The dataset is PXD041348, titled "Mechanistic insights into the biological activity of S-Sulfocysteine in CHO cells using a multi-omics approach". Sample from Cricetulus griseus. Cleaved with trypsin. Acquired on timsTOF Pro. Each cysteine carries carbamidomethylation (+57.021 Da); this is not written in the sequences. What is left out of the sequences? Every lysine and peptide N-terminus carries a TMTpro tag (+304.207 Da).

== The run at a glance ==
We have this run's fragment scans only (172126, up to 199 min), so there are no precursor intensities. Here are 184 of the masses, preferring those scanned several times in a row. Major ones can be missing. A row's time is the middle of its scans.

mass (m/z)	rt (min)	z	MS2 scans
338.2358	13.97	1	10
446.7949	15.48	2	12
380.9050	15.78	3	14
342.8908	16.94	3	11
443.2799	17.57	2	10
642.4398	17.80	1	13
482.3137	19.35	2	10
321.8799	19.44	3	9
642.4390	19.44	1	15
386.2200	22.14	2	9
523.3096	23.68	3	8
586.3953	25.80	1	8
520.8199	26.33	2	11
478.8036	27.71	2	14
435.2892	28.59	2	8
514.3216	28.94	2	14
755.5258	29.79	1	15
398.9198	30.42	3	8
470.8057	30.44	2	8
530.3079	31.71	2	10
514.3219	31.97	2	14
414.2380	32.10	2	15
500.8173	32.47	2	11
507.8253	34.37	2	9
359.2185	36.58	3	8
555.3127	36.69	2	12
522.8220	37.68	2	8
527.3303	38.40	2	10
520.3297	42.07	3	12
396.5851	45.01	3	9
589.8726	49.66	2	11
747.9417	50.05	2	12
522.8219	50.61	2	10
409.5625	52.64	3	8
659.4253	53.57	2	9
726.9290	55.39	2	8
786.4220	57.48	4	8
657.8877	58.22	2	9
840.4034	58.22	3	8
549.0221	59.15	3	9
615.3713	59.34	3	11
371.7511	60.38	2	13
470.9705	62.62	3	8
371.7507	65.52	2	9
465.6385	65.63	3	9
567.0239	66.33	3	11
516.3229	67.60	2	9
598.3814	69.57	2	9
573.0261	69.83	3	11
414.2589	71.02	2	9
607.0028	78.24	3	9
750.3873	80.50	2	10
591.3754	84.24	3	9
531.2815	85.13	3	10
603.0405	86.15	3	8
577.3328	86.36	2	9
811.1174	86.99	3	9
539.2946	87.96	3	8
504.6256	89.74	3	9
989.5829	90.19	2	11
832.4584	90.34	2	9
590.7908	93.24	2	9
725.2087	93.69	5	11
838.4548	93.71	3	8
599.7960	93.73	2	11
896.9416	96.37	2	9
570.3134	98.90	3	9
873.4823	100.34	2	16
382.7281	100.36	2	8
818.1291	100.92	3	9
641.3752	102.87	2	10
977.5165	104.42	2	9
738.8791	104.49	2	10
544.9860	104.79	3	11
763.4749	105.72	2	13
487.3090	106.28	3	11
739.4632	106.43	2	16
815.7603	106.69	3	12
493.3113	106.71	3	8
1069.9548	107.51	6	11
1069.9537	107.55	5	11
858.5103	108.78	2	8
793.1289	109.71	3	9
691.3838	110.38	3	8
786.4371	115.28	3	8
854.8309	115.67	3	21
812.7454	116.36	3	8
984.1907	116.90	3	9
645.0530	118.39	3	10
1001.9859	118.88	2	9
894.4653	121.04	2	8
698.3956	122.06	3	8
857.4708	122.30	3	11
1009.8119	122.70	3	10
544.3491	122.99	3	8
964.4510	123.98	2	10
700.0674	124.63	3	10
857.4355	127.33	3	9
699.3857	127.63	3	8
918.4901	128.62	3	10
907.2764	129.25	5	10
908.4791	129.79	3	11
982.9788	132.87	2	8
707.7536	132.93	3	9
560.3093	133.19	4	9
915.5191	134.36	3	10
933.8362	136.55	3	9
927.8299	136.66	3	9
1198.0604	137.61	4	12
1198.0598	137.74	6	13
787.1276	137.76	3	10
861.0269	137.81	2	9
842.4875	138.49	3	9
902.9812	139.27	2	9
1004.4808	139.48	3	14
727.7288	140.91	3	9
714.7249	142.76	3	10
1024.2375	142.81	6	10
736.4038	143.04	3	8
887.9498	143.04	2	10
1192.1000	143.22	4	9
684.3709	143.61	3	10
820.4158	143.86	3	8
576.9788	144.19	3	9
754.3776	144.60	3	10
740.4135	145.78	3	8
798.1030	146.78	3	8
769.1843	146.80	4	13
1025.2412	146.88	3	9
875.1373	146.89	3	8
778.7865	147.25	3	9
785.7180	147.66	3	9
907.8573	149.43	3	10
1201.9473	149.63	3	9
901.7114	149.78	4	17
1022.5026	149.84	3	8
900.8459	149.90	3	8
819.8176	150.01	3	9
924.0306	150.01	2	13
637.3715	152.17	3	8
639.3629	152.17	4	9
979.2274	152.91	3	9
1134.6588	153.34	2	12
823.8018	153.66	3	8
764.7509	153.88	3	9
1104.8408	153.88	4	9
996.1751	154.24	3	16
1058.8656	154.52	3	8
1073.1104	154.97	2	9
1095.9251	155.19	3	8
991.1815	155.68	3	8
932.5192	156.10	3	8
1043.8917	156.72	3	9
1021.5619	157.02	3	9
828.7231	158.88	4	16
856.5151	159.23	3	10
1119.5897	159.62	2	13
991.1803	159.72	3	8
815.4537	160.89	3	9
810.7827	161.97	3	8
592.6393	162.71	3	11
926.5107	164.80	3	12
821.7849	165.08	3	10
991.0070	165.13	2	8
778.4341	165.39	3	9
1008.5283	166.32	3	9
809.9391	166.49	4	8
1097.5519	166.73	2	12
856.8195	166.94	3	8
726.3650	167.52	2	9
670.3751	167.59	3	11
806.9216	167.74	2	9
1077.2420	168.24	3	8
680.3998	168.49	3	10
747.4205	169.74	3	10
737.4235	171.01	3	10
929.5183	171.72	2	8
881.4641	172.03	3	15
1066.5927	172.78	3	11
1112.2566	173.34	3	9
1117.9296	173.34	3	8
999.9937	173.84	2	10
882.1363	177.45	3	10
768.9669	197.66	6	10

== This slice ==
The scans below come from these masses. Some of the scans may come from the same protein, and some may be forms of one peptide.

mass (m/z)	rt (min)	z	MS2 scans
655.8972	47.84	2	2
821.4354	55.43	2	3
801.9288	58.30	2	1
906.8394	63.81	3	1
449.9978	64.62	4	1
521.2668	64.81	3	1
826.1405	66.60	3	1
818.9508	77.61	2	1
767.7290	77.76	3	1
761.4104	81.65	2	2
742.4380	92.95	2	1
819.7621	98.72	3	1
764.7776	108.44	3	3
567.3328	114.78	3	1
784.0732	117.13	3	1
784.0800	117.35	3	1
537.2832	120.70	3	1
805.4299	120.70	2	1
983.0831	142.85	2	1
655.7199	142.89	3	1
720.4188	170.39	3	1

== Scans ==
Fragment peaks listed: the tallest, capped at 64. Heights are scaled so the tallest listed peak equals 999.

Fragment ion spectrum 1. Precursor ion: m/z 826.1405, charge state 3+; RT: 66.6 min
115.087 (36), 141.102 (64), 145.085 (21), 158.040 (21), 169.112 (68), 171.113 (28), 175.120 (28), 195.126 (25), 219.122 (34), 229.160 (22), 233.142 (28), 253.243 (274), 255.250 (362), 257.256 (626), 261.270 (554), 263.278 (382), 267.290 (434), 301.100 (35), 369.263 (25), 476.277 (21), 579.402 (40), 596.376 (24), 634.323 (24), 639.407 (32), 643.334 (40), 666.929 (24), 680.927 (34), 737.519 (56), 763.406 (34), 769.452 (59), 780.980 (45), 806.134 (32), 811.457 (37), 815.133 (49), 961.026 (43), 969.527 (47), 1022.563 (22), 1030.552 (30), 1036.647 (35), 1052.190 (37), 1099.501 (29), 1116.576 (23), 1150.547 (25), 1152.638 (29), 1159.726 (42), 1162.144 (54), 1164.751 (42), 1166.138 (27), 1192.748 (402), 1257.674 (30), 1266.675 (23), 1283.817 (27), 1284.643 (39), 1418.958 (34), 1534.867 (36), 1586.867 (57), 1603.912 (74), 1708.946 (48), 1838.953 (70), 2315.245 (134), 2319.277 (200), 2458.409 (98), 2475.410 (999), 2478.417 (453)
Rank 1: KPTSAVPASSSSETSK, very low
Peak annotations:
b1^2+ 369.263
y10-NH3^2+ 634.323
y3 639.407
b8^2+ 680.927
b1 737.519
b14-H2O^2+ 961.026
y8 1116.576
b6 1192.748
y10 1284.643
b11-H2O 1603.912
b12 1708.946

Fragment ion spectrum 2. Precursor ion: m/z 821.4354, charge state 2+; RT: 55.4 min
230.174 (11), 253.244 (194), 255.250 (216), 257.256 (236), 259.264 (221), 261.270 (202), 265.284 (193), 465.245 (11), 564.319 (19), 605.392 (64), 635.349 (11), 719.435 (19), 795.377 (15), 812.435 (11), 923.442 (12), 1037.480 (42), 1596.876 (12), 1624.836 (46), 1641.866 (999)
Rank 1: CVACQNPGK, high
Peak annotations:
b1 465.245
b2 564.319
y3 605.392
b3 635.349
y4 719.435
b4 795.377
p-H2O^2+ 812.435
b5 923.442
b6 1037.480
p 1641.866

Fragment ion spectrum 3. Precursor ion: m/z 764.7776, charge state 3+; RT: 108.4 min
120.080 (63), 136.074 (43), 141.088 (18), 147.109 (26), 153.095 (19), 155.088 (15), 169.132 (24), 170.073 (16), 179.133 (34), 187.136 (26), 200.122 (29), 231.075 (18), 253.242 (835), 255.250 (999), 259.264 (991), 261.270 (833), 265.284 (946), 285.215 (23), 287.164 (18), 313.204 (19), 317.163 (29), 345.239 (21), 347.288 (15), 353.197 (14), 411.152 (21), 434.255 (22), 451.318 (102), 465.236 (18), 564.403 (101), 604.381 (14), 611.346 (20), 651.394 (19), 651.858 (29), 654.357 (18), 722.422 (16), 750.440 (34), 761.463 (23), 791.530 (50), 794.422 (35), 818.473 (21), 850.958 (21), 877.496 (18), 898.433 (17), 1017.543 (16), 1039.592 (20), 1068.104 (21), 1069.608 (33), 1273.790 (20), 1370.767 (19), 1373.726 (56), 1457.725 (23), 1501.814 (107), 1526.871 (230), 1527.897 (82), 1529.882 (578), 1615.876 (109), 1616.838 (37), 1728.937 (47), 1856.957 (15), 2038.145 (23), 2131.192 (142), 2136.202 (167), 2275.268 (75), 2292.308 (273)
Rank 1: CKFEEAQNILK, high
Peak annotations:
Imm-F 120.080
y1 451.318
b1 465.236
y2 564.403
b5^2+ 651.858
y4 791.530
b6 1373.726
b7 1501.814
b9 1728.937
p 2292.308

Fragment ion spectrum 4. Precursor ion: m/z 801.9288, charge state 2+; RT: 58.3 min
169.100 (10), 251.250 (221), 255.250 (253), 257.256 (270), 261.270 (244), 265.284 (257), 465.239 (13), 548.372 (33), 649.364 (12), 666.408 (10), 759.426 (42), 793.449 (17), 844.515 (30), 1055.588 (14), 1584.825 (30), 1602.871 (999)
Rank 1: CIACQNTK, high
Peak annotations:
b1 465.239
b3 649.364
y3 666.408

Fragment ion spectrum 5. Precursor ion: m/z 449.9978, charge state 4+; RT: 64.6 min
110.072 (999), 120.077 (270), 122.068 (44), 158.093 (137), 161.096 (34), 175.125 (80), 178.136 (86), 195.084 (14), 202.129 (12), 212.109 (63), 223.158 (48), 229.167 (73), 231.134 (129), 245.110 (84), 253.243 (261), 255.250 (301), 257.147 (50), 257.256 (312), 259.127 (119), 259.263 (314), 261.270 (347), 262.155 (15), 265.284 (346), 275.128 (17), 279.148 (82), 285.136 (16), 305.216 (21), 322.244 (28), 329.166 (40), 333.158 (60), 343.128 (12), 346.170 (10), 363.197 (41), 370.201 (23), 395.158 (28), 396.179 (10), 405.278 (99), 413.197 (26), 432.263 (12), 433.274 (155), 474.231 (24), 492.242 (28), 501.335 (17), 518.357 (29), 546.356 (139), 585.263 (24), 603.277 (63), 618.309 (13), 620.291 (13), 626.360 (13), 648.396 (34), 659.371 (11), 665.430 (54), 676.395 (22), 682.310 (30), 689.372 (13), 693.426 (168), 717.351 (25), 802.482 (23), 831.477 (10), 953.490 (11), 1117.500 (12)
Rank 1: QLFHHLPQETSR, very high
Peak annotations:
Imm-H 110.072
y1-NH3 158.093
y2 262.155
whole tag 305.216
y3-NH3 346.170
y3 363.197
a1 405.278
b1 433.274
y4-H2O 474.231
y4 492.242
a2 518.357
b2 546.356
y5-NH3 603.277
y5 620.291
a3 665.430
b3-NH3 676.395
b3 693.426
y6 717.351

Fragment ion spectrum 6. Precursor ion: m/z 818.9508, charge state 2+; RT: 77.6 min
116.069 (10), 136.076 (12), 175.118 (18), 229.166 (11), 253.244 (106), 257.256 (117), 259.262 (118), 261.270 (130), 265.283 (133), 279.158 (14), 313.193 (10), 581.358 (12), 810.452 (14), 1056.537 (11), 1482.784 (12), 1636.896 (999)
Rank 1: YIASVQGSAPSPR, low
Peak annotations:
Imm-Y 136.076
y1 175.118
b2 581.358
p-NH3^2+ 810.452
y11 1056.537
p 1636.896

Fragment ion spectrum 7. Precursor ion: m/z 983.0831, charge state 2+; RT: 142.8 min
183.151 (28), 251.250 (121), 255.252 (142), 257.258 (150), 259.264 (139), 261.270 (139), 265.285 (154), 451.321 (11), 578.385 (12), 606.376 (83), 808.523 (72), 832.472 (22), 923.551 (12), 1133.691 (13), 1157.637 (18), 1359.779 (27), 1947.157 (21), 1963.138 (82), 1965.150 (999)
Rank 1: TSIPEPIDPLFK, high
Peak annotations:
y1 451.321
a3 578.385
b3 606.376
y4 808.523
b5 832.472
y5 923.551
y7 1133.691
b8 1157.637
y9 1359.779
p 1965.150

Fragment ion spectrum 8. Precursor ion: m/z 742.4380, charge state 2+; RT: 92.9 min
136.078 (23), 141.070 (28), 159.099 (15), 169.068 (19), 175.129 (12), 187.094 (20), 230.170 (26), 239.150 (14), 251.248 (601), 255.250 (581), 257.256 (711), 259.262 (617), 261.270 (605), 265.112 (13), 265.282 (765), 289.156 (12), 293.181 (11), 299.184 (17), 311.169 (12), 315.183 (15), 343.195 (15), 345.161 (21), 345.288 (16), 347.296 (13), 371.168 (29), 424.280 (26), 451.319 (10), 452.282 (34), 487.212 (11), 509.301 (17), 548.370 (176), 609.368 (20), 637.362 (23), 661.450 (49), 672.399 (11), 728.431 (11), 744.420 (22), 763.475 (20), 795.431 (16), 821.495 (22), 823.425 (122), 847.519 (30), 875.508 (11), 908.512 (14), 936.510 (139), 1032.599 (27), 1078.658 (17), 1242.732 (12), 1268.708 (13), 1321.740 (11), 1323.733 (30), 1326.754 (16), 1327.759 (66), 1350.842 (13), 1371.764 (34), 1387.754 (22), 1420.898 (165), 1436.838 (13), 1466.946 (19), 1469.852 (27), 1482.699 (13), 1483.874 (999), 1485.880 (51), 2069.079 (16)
Rank 1: FGQGELPK, high
Peak annotations:
y1 451.319
b1 452.282
b2 509.301
y2 548.370
a3 609.368
b3 637.362
y3 661.450
a5 795.431
b5 823.425
y5 847.519
a6 908.512
b6 936.510
y7 1032.599
p 1483.874

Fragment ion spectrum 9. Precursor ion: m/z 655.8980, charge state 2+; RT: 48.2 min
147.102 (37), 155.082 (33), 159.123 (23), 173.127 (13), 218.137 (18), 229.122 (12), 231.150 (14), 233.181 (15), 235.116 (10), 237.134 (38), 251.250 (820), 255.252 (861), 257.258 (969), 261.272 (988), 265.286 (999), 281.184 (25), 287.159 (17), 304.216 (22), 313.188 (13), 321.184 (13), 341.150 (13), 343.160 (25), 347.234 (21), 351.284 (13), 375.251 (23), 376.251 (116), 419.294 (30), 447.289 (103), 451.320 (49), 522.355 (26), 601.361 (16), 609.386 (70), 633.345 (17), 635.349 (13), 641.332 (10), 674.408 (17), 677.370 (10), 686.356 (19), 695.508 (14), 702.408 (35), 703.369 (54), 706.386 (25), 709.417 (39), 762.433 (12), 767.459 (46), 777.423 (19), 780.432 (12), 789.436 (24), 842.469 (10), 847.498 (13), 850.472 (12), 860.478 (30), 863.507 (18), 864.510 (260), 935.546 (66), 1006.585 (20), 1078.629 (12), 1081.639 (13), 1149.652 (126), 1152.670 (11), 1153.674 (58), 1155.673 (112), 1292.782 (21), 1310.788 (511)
Rank 1: AAPGTSAK, high
Peak annotations:
b1 376.251
a2 419.294
b2 447.289
y1 451.320
y2 522.355
b4 601.361
y3 609.386
b5 702.408
y5 767.459
b6 789.436
b7-H2O 842.469
b7 860.478
y6 864.510
y7 935.546
p 1310.788

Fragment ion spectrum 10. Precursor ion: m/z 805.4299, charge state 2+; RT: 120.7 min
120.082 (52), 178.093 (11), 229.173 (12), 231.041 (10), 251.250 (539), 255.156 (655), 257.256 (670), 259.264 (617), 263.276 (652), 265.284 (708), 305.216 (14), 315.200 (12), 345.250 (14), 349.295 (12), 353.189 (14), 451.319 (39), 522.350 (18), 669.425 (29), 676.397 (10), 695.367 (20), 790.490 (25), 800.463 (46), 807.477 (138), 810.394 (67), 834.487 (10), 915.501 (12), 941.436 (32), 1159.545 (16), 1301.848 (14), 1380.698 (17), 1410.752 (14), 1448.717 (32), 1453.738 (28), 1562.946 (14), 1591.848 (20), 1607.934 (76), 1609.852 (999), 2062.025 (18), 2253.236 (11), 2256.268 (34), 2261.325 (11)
Rank 1: GGFEDMFAK, high
Peak annotations:
Imm-F 120.082
whole tag 305.216
y1 451.319
y2 522.350
y3 669.425
b4 695.367
y4 800.463
b5 810.394
y5 915.501
b6 941.436
b8 1159.545
p 1609.852

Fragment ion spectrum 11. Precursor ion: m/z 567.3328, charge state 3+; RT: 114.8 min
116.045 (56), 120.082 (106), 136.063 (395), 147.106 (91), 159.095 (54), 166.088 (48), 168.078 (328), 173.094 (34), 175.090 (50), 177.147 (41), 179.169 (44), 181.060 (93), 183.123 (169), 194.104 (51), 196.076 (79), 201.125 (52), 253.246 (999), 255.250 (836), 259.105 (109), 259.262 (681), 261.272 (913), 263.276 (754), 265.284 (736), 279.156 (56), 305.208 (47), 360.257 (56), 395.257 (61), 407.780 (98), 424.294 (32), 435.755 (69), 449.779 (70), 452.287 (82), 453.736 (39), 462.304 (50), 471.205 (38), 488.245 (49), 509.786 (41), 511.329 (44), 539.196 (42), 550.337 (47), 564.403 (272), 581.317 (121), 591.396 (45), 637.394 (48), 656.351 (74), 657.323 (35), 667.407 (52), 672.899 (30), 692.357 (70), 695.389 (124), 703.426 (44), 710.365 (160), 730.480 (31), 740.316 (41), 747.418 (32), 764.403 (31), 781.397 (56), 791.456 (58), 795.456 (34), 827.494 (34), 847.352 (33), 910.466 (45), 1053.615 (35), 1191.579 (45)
Rank 1: FEEAQNILK, high
Peak annotations:
Imm-F 120.082
a1 424.294
b1 452.287
y2 564.403
b2 581.317
b3-H2O 692.357
b3 710.365
b4 781.397

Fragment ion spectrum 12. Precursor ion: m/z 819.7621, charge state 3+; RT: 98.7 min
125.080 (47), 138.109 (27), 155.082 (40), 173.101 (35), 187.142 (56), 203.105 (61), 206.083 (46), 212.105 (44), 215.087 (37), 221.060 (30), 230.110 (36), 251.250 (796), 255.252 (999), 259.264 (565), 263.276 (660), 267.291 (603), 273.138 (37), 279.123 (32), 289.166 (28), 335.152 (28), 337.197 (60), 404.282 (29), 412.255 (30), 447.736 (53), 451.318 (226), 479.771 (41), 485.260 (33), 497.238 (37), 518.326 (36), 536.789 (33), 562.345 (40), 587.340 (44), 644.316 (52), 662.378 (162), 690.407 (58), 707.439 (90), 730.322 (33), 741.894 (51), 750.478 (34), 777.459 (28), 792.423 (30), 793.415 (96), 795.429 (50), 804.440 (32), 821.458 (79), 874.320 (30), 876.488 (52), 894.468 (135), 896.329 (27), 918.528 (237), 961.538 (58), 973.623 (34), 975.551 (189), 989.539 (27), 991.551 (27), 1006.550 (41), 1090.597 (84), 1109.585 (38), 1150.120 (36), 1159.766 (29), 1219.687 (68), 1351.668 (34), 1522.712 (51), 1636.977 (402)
Rank 1: NVSGMTLTENMGPNQQK, very high
Peak annotations:
y1 451.318
y6-NH3^2+ 479.771
b2 518.326
y2-NH3 562.345
b3-H2O 587.340
b4 662.378
y3-NH3 690.407
y3 707.439
b5 793.415
y4-NH3 804.440
b6 894.468
y5 918.528
y6 975.551
b7-H2O 989.539
b8-H2O 1090.597
b10 1351.668
b12-NH3 1522.712

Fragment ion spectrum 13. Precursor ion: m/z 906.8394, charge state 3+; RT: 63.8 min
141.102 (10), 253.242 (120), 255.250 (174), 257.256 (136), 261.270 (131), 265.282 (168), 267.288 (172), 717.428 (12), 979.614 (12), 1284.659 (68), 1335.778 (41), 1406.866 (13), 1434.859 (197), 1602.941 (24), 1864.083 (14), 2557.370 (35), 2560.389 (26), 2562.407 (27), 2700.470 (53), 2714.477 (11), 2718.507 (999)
Rank 1: QNKPTSAVPASSSSETSK, low
Peak annotations:
b3 979.614
y10 1284.659
b7 1335.778
a8 1406.866
b8 1434.859
b10 1602.941
p 2718.507

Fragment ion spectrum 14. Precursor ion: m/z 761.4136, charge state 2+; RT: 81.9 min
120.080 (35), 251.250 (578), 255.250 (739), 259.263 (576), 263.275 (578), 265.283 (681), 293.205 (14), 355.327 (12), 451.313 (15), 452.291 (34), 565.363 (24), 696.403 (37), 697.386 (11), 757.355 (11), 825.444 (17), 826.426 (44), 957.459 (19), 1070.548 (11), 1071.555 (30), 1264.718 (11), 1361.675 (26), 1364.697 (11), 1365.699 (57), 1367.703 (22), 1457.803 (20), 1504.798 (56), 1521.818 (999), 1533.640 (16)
Rank 1: FGTSEMNK, high
Peak annotations:
Imm-F 120.080
y2 565.363
y3 696.403
b4 697.386
y4 825.444
b5 826.426
b6 957.459
y7 1070.548
p 1521.818

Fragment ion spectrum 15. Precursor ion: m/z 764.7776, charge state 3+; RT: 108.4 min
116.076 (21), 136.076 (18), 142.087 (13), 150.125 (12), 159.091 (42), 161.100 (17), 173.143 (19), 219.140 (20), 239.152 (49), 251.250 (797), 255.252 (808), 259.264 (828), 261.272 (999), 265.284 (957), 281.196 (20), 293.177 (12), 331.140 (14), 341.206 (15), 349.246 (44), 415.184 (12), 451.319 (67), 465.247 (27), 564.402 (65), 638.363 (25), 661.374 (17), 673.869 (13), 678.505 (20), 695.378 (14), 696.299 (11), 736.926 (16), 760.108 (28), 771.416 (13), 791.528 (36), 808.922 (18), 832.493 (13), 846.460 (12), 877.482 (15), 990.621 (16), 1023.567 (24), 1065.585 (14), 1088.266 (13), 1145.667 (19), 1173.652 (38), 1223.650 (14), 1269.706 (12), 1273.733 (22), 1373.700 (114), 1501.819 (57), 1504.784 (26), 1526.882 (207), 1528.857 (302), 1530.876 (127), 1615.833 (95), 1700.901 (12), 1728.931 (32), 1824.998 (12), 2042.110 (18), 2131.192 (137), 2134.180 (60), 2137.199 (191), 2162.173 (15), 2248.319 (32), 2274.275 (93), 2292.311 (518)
The same precursor as scan 3 and at about the same time. The peaks in common include scan 3's b1, b9, y1, y2 and y4.
Rank 1: CKFEEAQNILK, high
Peak annotations:
y1 451.319
b1 465.247
y2 564.402
y4 791.528
y6 990.621
a4 1145.667
b4 1173.652
b8 1615.833
b9 1728.931
p 2292.311

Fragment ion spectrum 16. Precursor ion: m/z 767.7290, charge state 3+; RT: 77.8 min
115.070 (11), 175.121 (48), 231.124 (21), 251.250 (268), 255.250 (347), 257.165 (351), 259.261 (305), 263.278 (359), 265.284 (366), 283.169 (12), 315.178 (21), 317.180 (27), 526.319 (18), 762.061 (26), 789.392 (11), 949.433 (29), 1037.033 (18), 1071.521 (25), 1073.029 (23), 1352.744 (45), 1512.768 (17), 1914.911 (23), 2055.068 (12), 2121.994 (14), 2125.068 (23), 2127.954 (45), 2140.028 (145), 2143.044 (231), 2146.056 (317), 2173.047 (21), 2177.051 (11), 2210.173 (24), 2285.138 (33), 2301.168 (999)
Rank 1: KEGQWDCNQCLVR, high
Peak annotations:
y1 175.121
y2-NH3 257.165
b4^2+ 526.319
p-NH3^3+ 762.061
y6 789.392
y7 949.433
b6 1352.744
b7 1512.768
b10 1914.911
p 2301.168

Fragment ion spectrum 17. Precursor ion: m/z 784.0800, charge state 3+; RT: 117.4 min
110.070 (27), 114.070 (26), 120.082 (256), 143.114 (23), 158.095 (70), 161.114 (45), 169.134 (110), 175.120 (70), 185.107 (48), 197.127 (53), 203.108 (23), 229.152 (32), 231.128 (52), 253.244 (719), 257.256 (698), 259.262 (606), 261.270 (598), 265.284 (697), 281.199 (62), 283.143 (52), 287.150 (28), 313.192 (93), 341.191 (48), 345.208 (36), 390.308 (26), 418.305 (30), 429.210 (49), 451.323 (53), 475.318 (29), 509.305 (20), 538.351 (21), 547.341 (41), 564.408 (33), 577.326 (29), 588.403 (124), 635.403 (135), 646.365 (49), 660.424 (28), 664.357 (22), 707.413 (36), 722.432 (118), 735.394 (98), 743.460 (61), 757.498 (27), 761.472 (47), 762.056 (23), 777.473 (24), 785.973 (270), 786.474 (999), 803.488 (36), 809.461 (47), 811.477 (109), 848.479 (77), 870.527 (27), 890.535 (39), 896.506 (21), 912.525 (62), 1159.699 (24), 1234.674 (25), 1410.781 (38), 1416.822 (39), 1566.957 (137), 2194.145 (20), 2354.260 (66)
Rank 1: SGQSALCDALFSSPSSK, high
Peak annotations:
Imm-F 120.082
y3^2+ 313.192
y1 451.323
y2 538.351
b3 577.326
b4 664.357
y4 722.432
b5 735.394
y5 809.461
b6 848.479
y6 896.506

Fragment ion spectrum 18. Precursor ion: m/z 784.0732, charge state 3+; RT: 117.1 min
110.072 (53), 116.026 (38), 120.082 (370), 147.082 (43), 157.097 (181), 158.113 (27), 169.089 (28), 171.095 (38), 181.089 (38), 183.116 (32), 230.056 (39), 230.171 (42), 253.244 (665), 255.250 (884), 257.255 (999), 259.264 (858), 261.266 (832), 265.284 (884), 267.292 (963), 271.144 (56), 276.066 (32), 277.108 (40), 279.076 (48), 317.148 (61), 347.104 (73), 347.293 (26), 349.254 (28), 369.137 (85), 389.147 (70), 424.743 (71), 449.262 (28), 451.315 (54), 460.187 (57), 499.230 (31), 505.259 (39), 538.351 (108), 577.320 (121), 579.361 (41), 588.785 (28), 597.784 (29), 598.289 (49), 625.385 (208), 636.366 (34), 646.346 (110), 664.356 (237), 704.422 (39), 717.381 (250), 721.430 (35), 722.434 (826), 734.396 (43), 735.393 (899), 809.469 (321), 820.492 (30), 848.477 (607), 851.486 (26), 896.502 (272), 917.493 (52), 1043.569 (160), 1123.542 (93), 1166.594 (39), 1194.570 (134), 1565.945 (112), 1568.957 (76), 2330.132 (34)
The same precursor as scan 17 and at about the same time. Shared peaks include that scan's b4, b5, b6, y1, y2, y4, y5 and y6.
Rank 1: SGQSALCDALFSSPSSK, very high
Peak annotations:
Imm-F 120.082
internal LCD 389.147
b2 449.262
y1 451.315
internal ALCD 460.187
y2 538.351
b3 577.320
y3 625.385
a4 636.366
b4-H2O 646.346
b4 664.356
y4-H2O 704.422
b5-H2O 717.381
y4 722.434
b5 735.393
y5 809.469
b6 848.477
y6 896.502
y7 1043.569
b8 1123.542
b9 1194.570

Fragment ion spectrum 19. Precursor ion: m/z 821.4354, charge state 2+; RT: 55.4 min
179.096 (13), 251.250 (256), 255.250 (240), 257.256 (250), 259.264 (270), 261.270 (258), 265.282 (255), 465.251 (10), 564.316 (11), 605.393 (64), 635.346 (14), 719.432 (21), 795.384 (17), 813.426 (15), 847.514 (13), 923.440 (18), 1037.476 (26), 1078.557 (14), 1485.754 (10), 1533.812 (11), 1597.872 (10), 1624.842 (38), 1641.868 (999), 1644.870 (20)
The same precursor as scan 2 and at about the same time. Recurring here: scan 2's b1, b2, b3, b4, b5, b6, y3 and y4.
Rank 1: CVACQNPGK, high
Peak annotations:
b1 465.251
b2 564.316
y3 605.393
b3 635.346
y4 719.432
b4 795.384
b5 923.440
b6 1037.476
y7 1078.557
p 1641.868

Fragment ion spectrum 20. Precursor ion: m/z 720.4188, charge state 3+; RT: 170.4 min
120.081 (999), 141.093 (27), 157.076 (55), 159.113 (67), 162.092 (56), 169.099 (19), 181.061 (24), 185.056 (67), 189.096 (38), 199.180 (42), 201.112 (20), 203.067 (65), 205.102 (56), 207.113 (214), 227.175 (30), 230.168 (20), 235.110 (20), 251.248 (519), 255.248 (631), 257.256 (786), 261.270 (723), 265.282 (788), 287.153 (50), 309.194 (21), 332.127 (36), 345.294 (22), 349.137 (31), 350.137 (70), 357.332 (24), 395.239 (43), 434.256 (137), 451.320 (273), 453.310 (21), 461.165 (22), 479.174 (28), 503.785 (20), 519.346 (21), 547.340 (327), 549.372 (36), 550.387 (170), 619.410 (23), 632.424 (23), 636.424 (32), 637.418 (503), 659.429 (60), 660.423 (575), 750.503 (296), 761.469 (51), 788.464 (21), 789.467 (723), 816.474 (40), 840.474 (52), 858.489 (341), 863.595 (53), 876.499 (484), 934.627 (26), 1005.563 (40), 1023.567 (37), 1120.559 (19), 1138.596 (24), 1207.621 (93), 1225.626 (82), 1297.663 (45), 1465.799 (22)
Rank 1: ELLESFDSALLSVK, very high
Peak annotations:
Imm-F 120.081
internal DS-H2O 185.056
internal LL-CO 199.180
internal DS 203.067
internal LL 227.175
internal SFD 350.137
b1 434.256
y1 451.320
internal ESFD 479.174
a2 519.346
b2 547.340
y2 550.387
y3-H2O 619.410
a3 632.424
y3 637.418
b3 660.423
y4 750.503
a4 761.469
b4 789.467
b5-H2O 858.489
y5 863.595
b5 876.499
y6 934.627
b6-H2O 1005.563
b6 1023.567
b7 1138.596
b8-H2O 1207.621
b8 1225.626

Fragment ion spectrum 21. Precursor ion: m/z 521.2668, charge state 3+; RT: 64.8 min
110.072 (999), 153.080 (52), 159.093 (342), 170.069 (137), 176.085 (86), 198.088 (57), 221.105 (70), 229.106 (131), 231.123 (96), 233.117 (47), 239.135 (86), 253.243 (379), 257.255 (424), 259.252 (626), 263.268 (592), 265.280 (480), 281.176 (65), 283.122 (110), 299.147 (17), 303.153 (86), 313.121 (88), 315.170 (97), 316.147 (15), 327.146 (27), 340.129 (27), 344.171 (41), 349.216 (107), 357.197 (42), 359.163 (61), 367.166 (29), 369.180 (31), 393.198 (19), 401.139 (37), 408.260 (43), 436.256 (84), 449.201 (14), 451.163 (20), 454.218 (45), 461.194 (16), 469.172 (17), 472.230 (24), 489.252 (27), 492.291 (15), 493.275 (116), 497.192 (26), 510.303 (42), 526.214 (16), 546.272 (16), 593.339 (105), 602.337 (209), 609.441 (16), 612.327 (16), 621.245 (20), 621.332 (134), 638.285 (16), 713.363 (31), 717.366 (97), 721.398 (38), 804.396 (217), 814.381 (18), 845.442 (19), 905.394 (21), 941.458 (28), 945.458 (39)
Rank 1: MGQHSDIQWR, very high
Peak annotations:
Imm-H 110.072
Imm-W 159.093
internal SDI 316.147
y2-NH3 344.171
a1 408.260
b1 436.256
y3-NH3 472.230
y3 489.252
b2 493.275
a3 593.339
y4 602.337
b3 621.332
y5 717.366
y6 804.396
y7 941.458

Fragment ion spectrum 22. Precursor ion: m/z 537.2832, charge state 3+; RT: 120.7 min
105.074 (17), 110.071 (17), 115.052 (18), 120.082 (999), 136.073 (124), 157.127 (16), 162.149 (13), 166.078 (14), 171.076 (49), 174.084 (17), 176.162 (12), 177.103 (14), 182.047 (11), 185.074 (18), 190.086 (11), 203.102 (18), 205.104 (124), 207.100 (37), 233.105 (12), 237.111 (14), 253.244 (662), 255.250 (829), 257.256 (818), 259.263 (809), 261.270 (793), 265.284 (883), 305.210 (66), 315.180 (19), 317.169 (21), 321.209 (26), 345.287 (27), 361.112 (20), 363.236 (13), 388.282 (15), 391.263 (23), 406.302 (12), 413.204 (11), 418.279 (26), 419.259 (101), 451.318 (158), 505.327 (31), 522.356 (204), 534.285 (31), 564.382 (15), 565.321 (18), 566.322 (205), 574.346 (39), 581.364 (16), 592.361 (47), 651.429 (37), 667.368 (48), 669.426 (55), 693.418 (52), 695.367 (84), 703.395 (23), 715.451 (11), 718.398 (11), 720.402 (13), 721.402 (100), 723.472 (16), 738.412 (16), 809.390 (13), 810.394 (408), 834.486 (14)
Same neutral mass as scan 10, at another charge and at about the same time. Recurring here: scan 10's b4, b5, y1, y2 and y3.
Rank 1: GGFEDMFAK, high
Peak annotations:
Imm-F 120.082
a2 391.263
b2 419.259
y1 451.318
y2-NH3 505.327
y2 522.356
b3 566.322
a4 667.368
y3 669.426
b4 695.367
b5 810.394

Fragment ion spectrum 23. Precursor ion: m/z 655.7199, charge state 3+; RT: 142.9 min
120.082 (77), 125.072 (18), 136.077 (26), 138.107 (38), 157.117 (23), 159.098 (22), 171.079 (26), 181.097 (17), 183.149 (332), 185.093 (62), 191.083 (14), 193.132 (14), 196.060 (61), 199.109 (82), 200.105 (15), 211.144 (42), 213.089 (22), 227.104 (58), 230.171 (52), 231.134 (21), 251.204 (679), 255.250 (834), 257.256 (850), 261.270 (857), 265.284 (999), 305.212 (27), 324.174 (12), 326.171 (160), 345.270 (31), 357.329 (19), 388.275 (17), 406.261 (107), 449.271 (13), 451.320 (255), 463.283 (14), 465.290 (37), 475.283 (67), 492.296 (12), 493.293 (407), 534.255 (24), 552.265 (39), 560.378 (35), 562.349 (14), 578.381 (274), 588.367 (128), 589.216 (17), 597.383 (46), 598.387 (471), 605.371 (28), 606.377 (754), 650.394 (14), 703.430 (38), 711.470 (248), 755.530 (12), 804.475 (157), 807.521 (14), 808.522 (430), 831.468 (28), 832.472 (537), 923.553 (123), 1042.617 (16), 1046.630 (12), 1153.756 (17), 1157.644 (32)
Same neutral mass as scan 7, in a different charge state and at about the same time. Recurring here: scan 7's b3, b5, b8, y1, y4 and y5.
Rank 1: TSIPEPIDPLFK, very high
Peak annotations:
Imm-F 120.082
internal IP-CO 183.149
internal PE-CO 199.109
internal IP 211.144
internal PE 227.104
whole tag 305.212
internal PID 326.171
b1 406.261
y1 451.320
b2-H2O 475.283
b2 493.293
internal PEPID 552.265
a3 578.381
b3-H2O 588.367
y2 598.387
b3 606.377
b4 703.430
y3 711.470
a5 804.475
y4 808.522
b5 832.472
y5 923.553
b7 1042.617
b8 1157.644

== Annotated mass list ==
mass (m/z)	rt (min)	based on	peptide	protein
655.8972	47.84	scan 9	AAPGTSAK	Ranbp2
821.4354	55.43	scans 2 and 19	CVACQNPGK	Ranbp2
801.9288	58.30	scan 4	CIACQNTK	Ranbp2
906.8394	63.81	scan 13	QNKPTSAVPASSSSETSK (uncertain)	Ranbp2, if the peptide is right
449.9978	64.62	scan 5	QLFHHLPQETSR	Ranbp2
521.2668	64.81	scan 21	MGQHSDIQWR	Ranbp2
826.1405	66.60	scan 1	KPTSAVPASSSSETSK (only a guess)	Ranbp2, if the peptide is right
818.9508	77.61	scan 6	YIASVQGSAPSPR (uncertain)	Ranbp2, if the peptide is right
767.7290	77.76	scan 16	KEGQWDCNQCLVR	Ranbp2
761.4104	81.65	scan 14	FGTSEMNK	Ranbp2
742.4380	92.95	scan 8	FGQGELPK	Ranbp2
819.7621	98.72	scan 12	NVSGMTLTENMGPNQQK	Ranbp2
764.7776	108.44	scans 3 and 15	CKFEEAQNILK	Ranbp2
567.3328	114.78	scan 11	FEEAQNILK	Ranbp2
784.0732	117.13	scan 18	SGQSALCDALFSSPSSK	Ranbp2
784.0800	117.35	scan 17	SGQSALCDALFSSPSSK	Ranbp2
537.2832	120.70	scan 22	GGFEDMFAK	Ranbp2
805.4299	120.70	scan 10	GGFEDMFAK	Ranbp2
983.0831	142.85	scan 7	TSIPEPIDPLFK	Ranbp2
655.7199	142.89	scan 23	TSIPEPIDPLFK	Ranbp2
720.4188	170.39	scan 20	ELLESFDSALLSVK	Ranbp2

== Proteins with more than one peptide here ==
- Scans 2, 3, 4, 5, 7, 8, 9, 10, 11, 12, 14, 15, 16, 17, 18, 19, 20, 21, 22 and 23: 15 peptides of E3 SUMO-protein ligase RanBP2 (Ranbp2, A0A8C2QC64). These scans cover residues 257-270, 301-310, 380-396, 459-470, 543-550, 620-631, 1103-1119, 1294-1304, 1434-1441, 1457-1464, 1497-1505, 1530-1538, 1577-1584 and 1597-1609 of its 3094 residues. Scans 1, 6 and 13 may belong here too.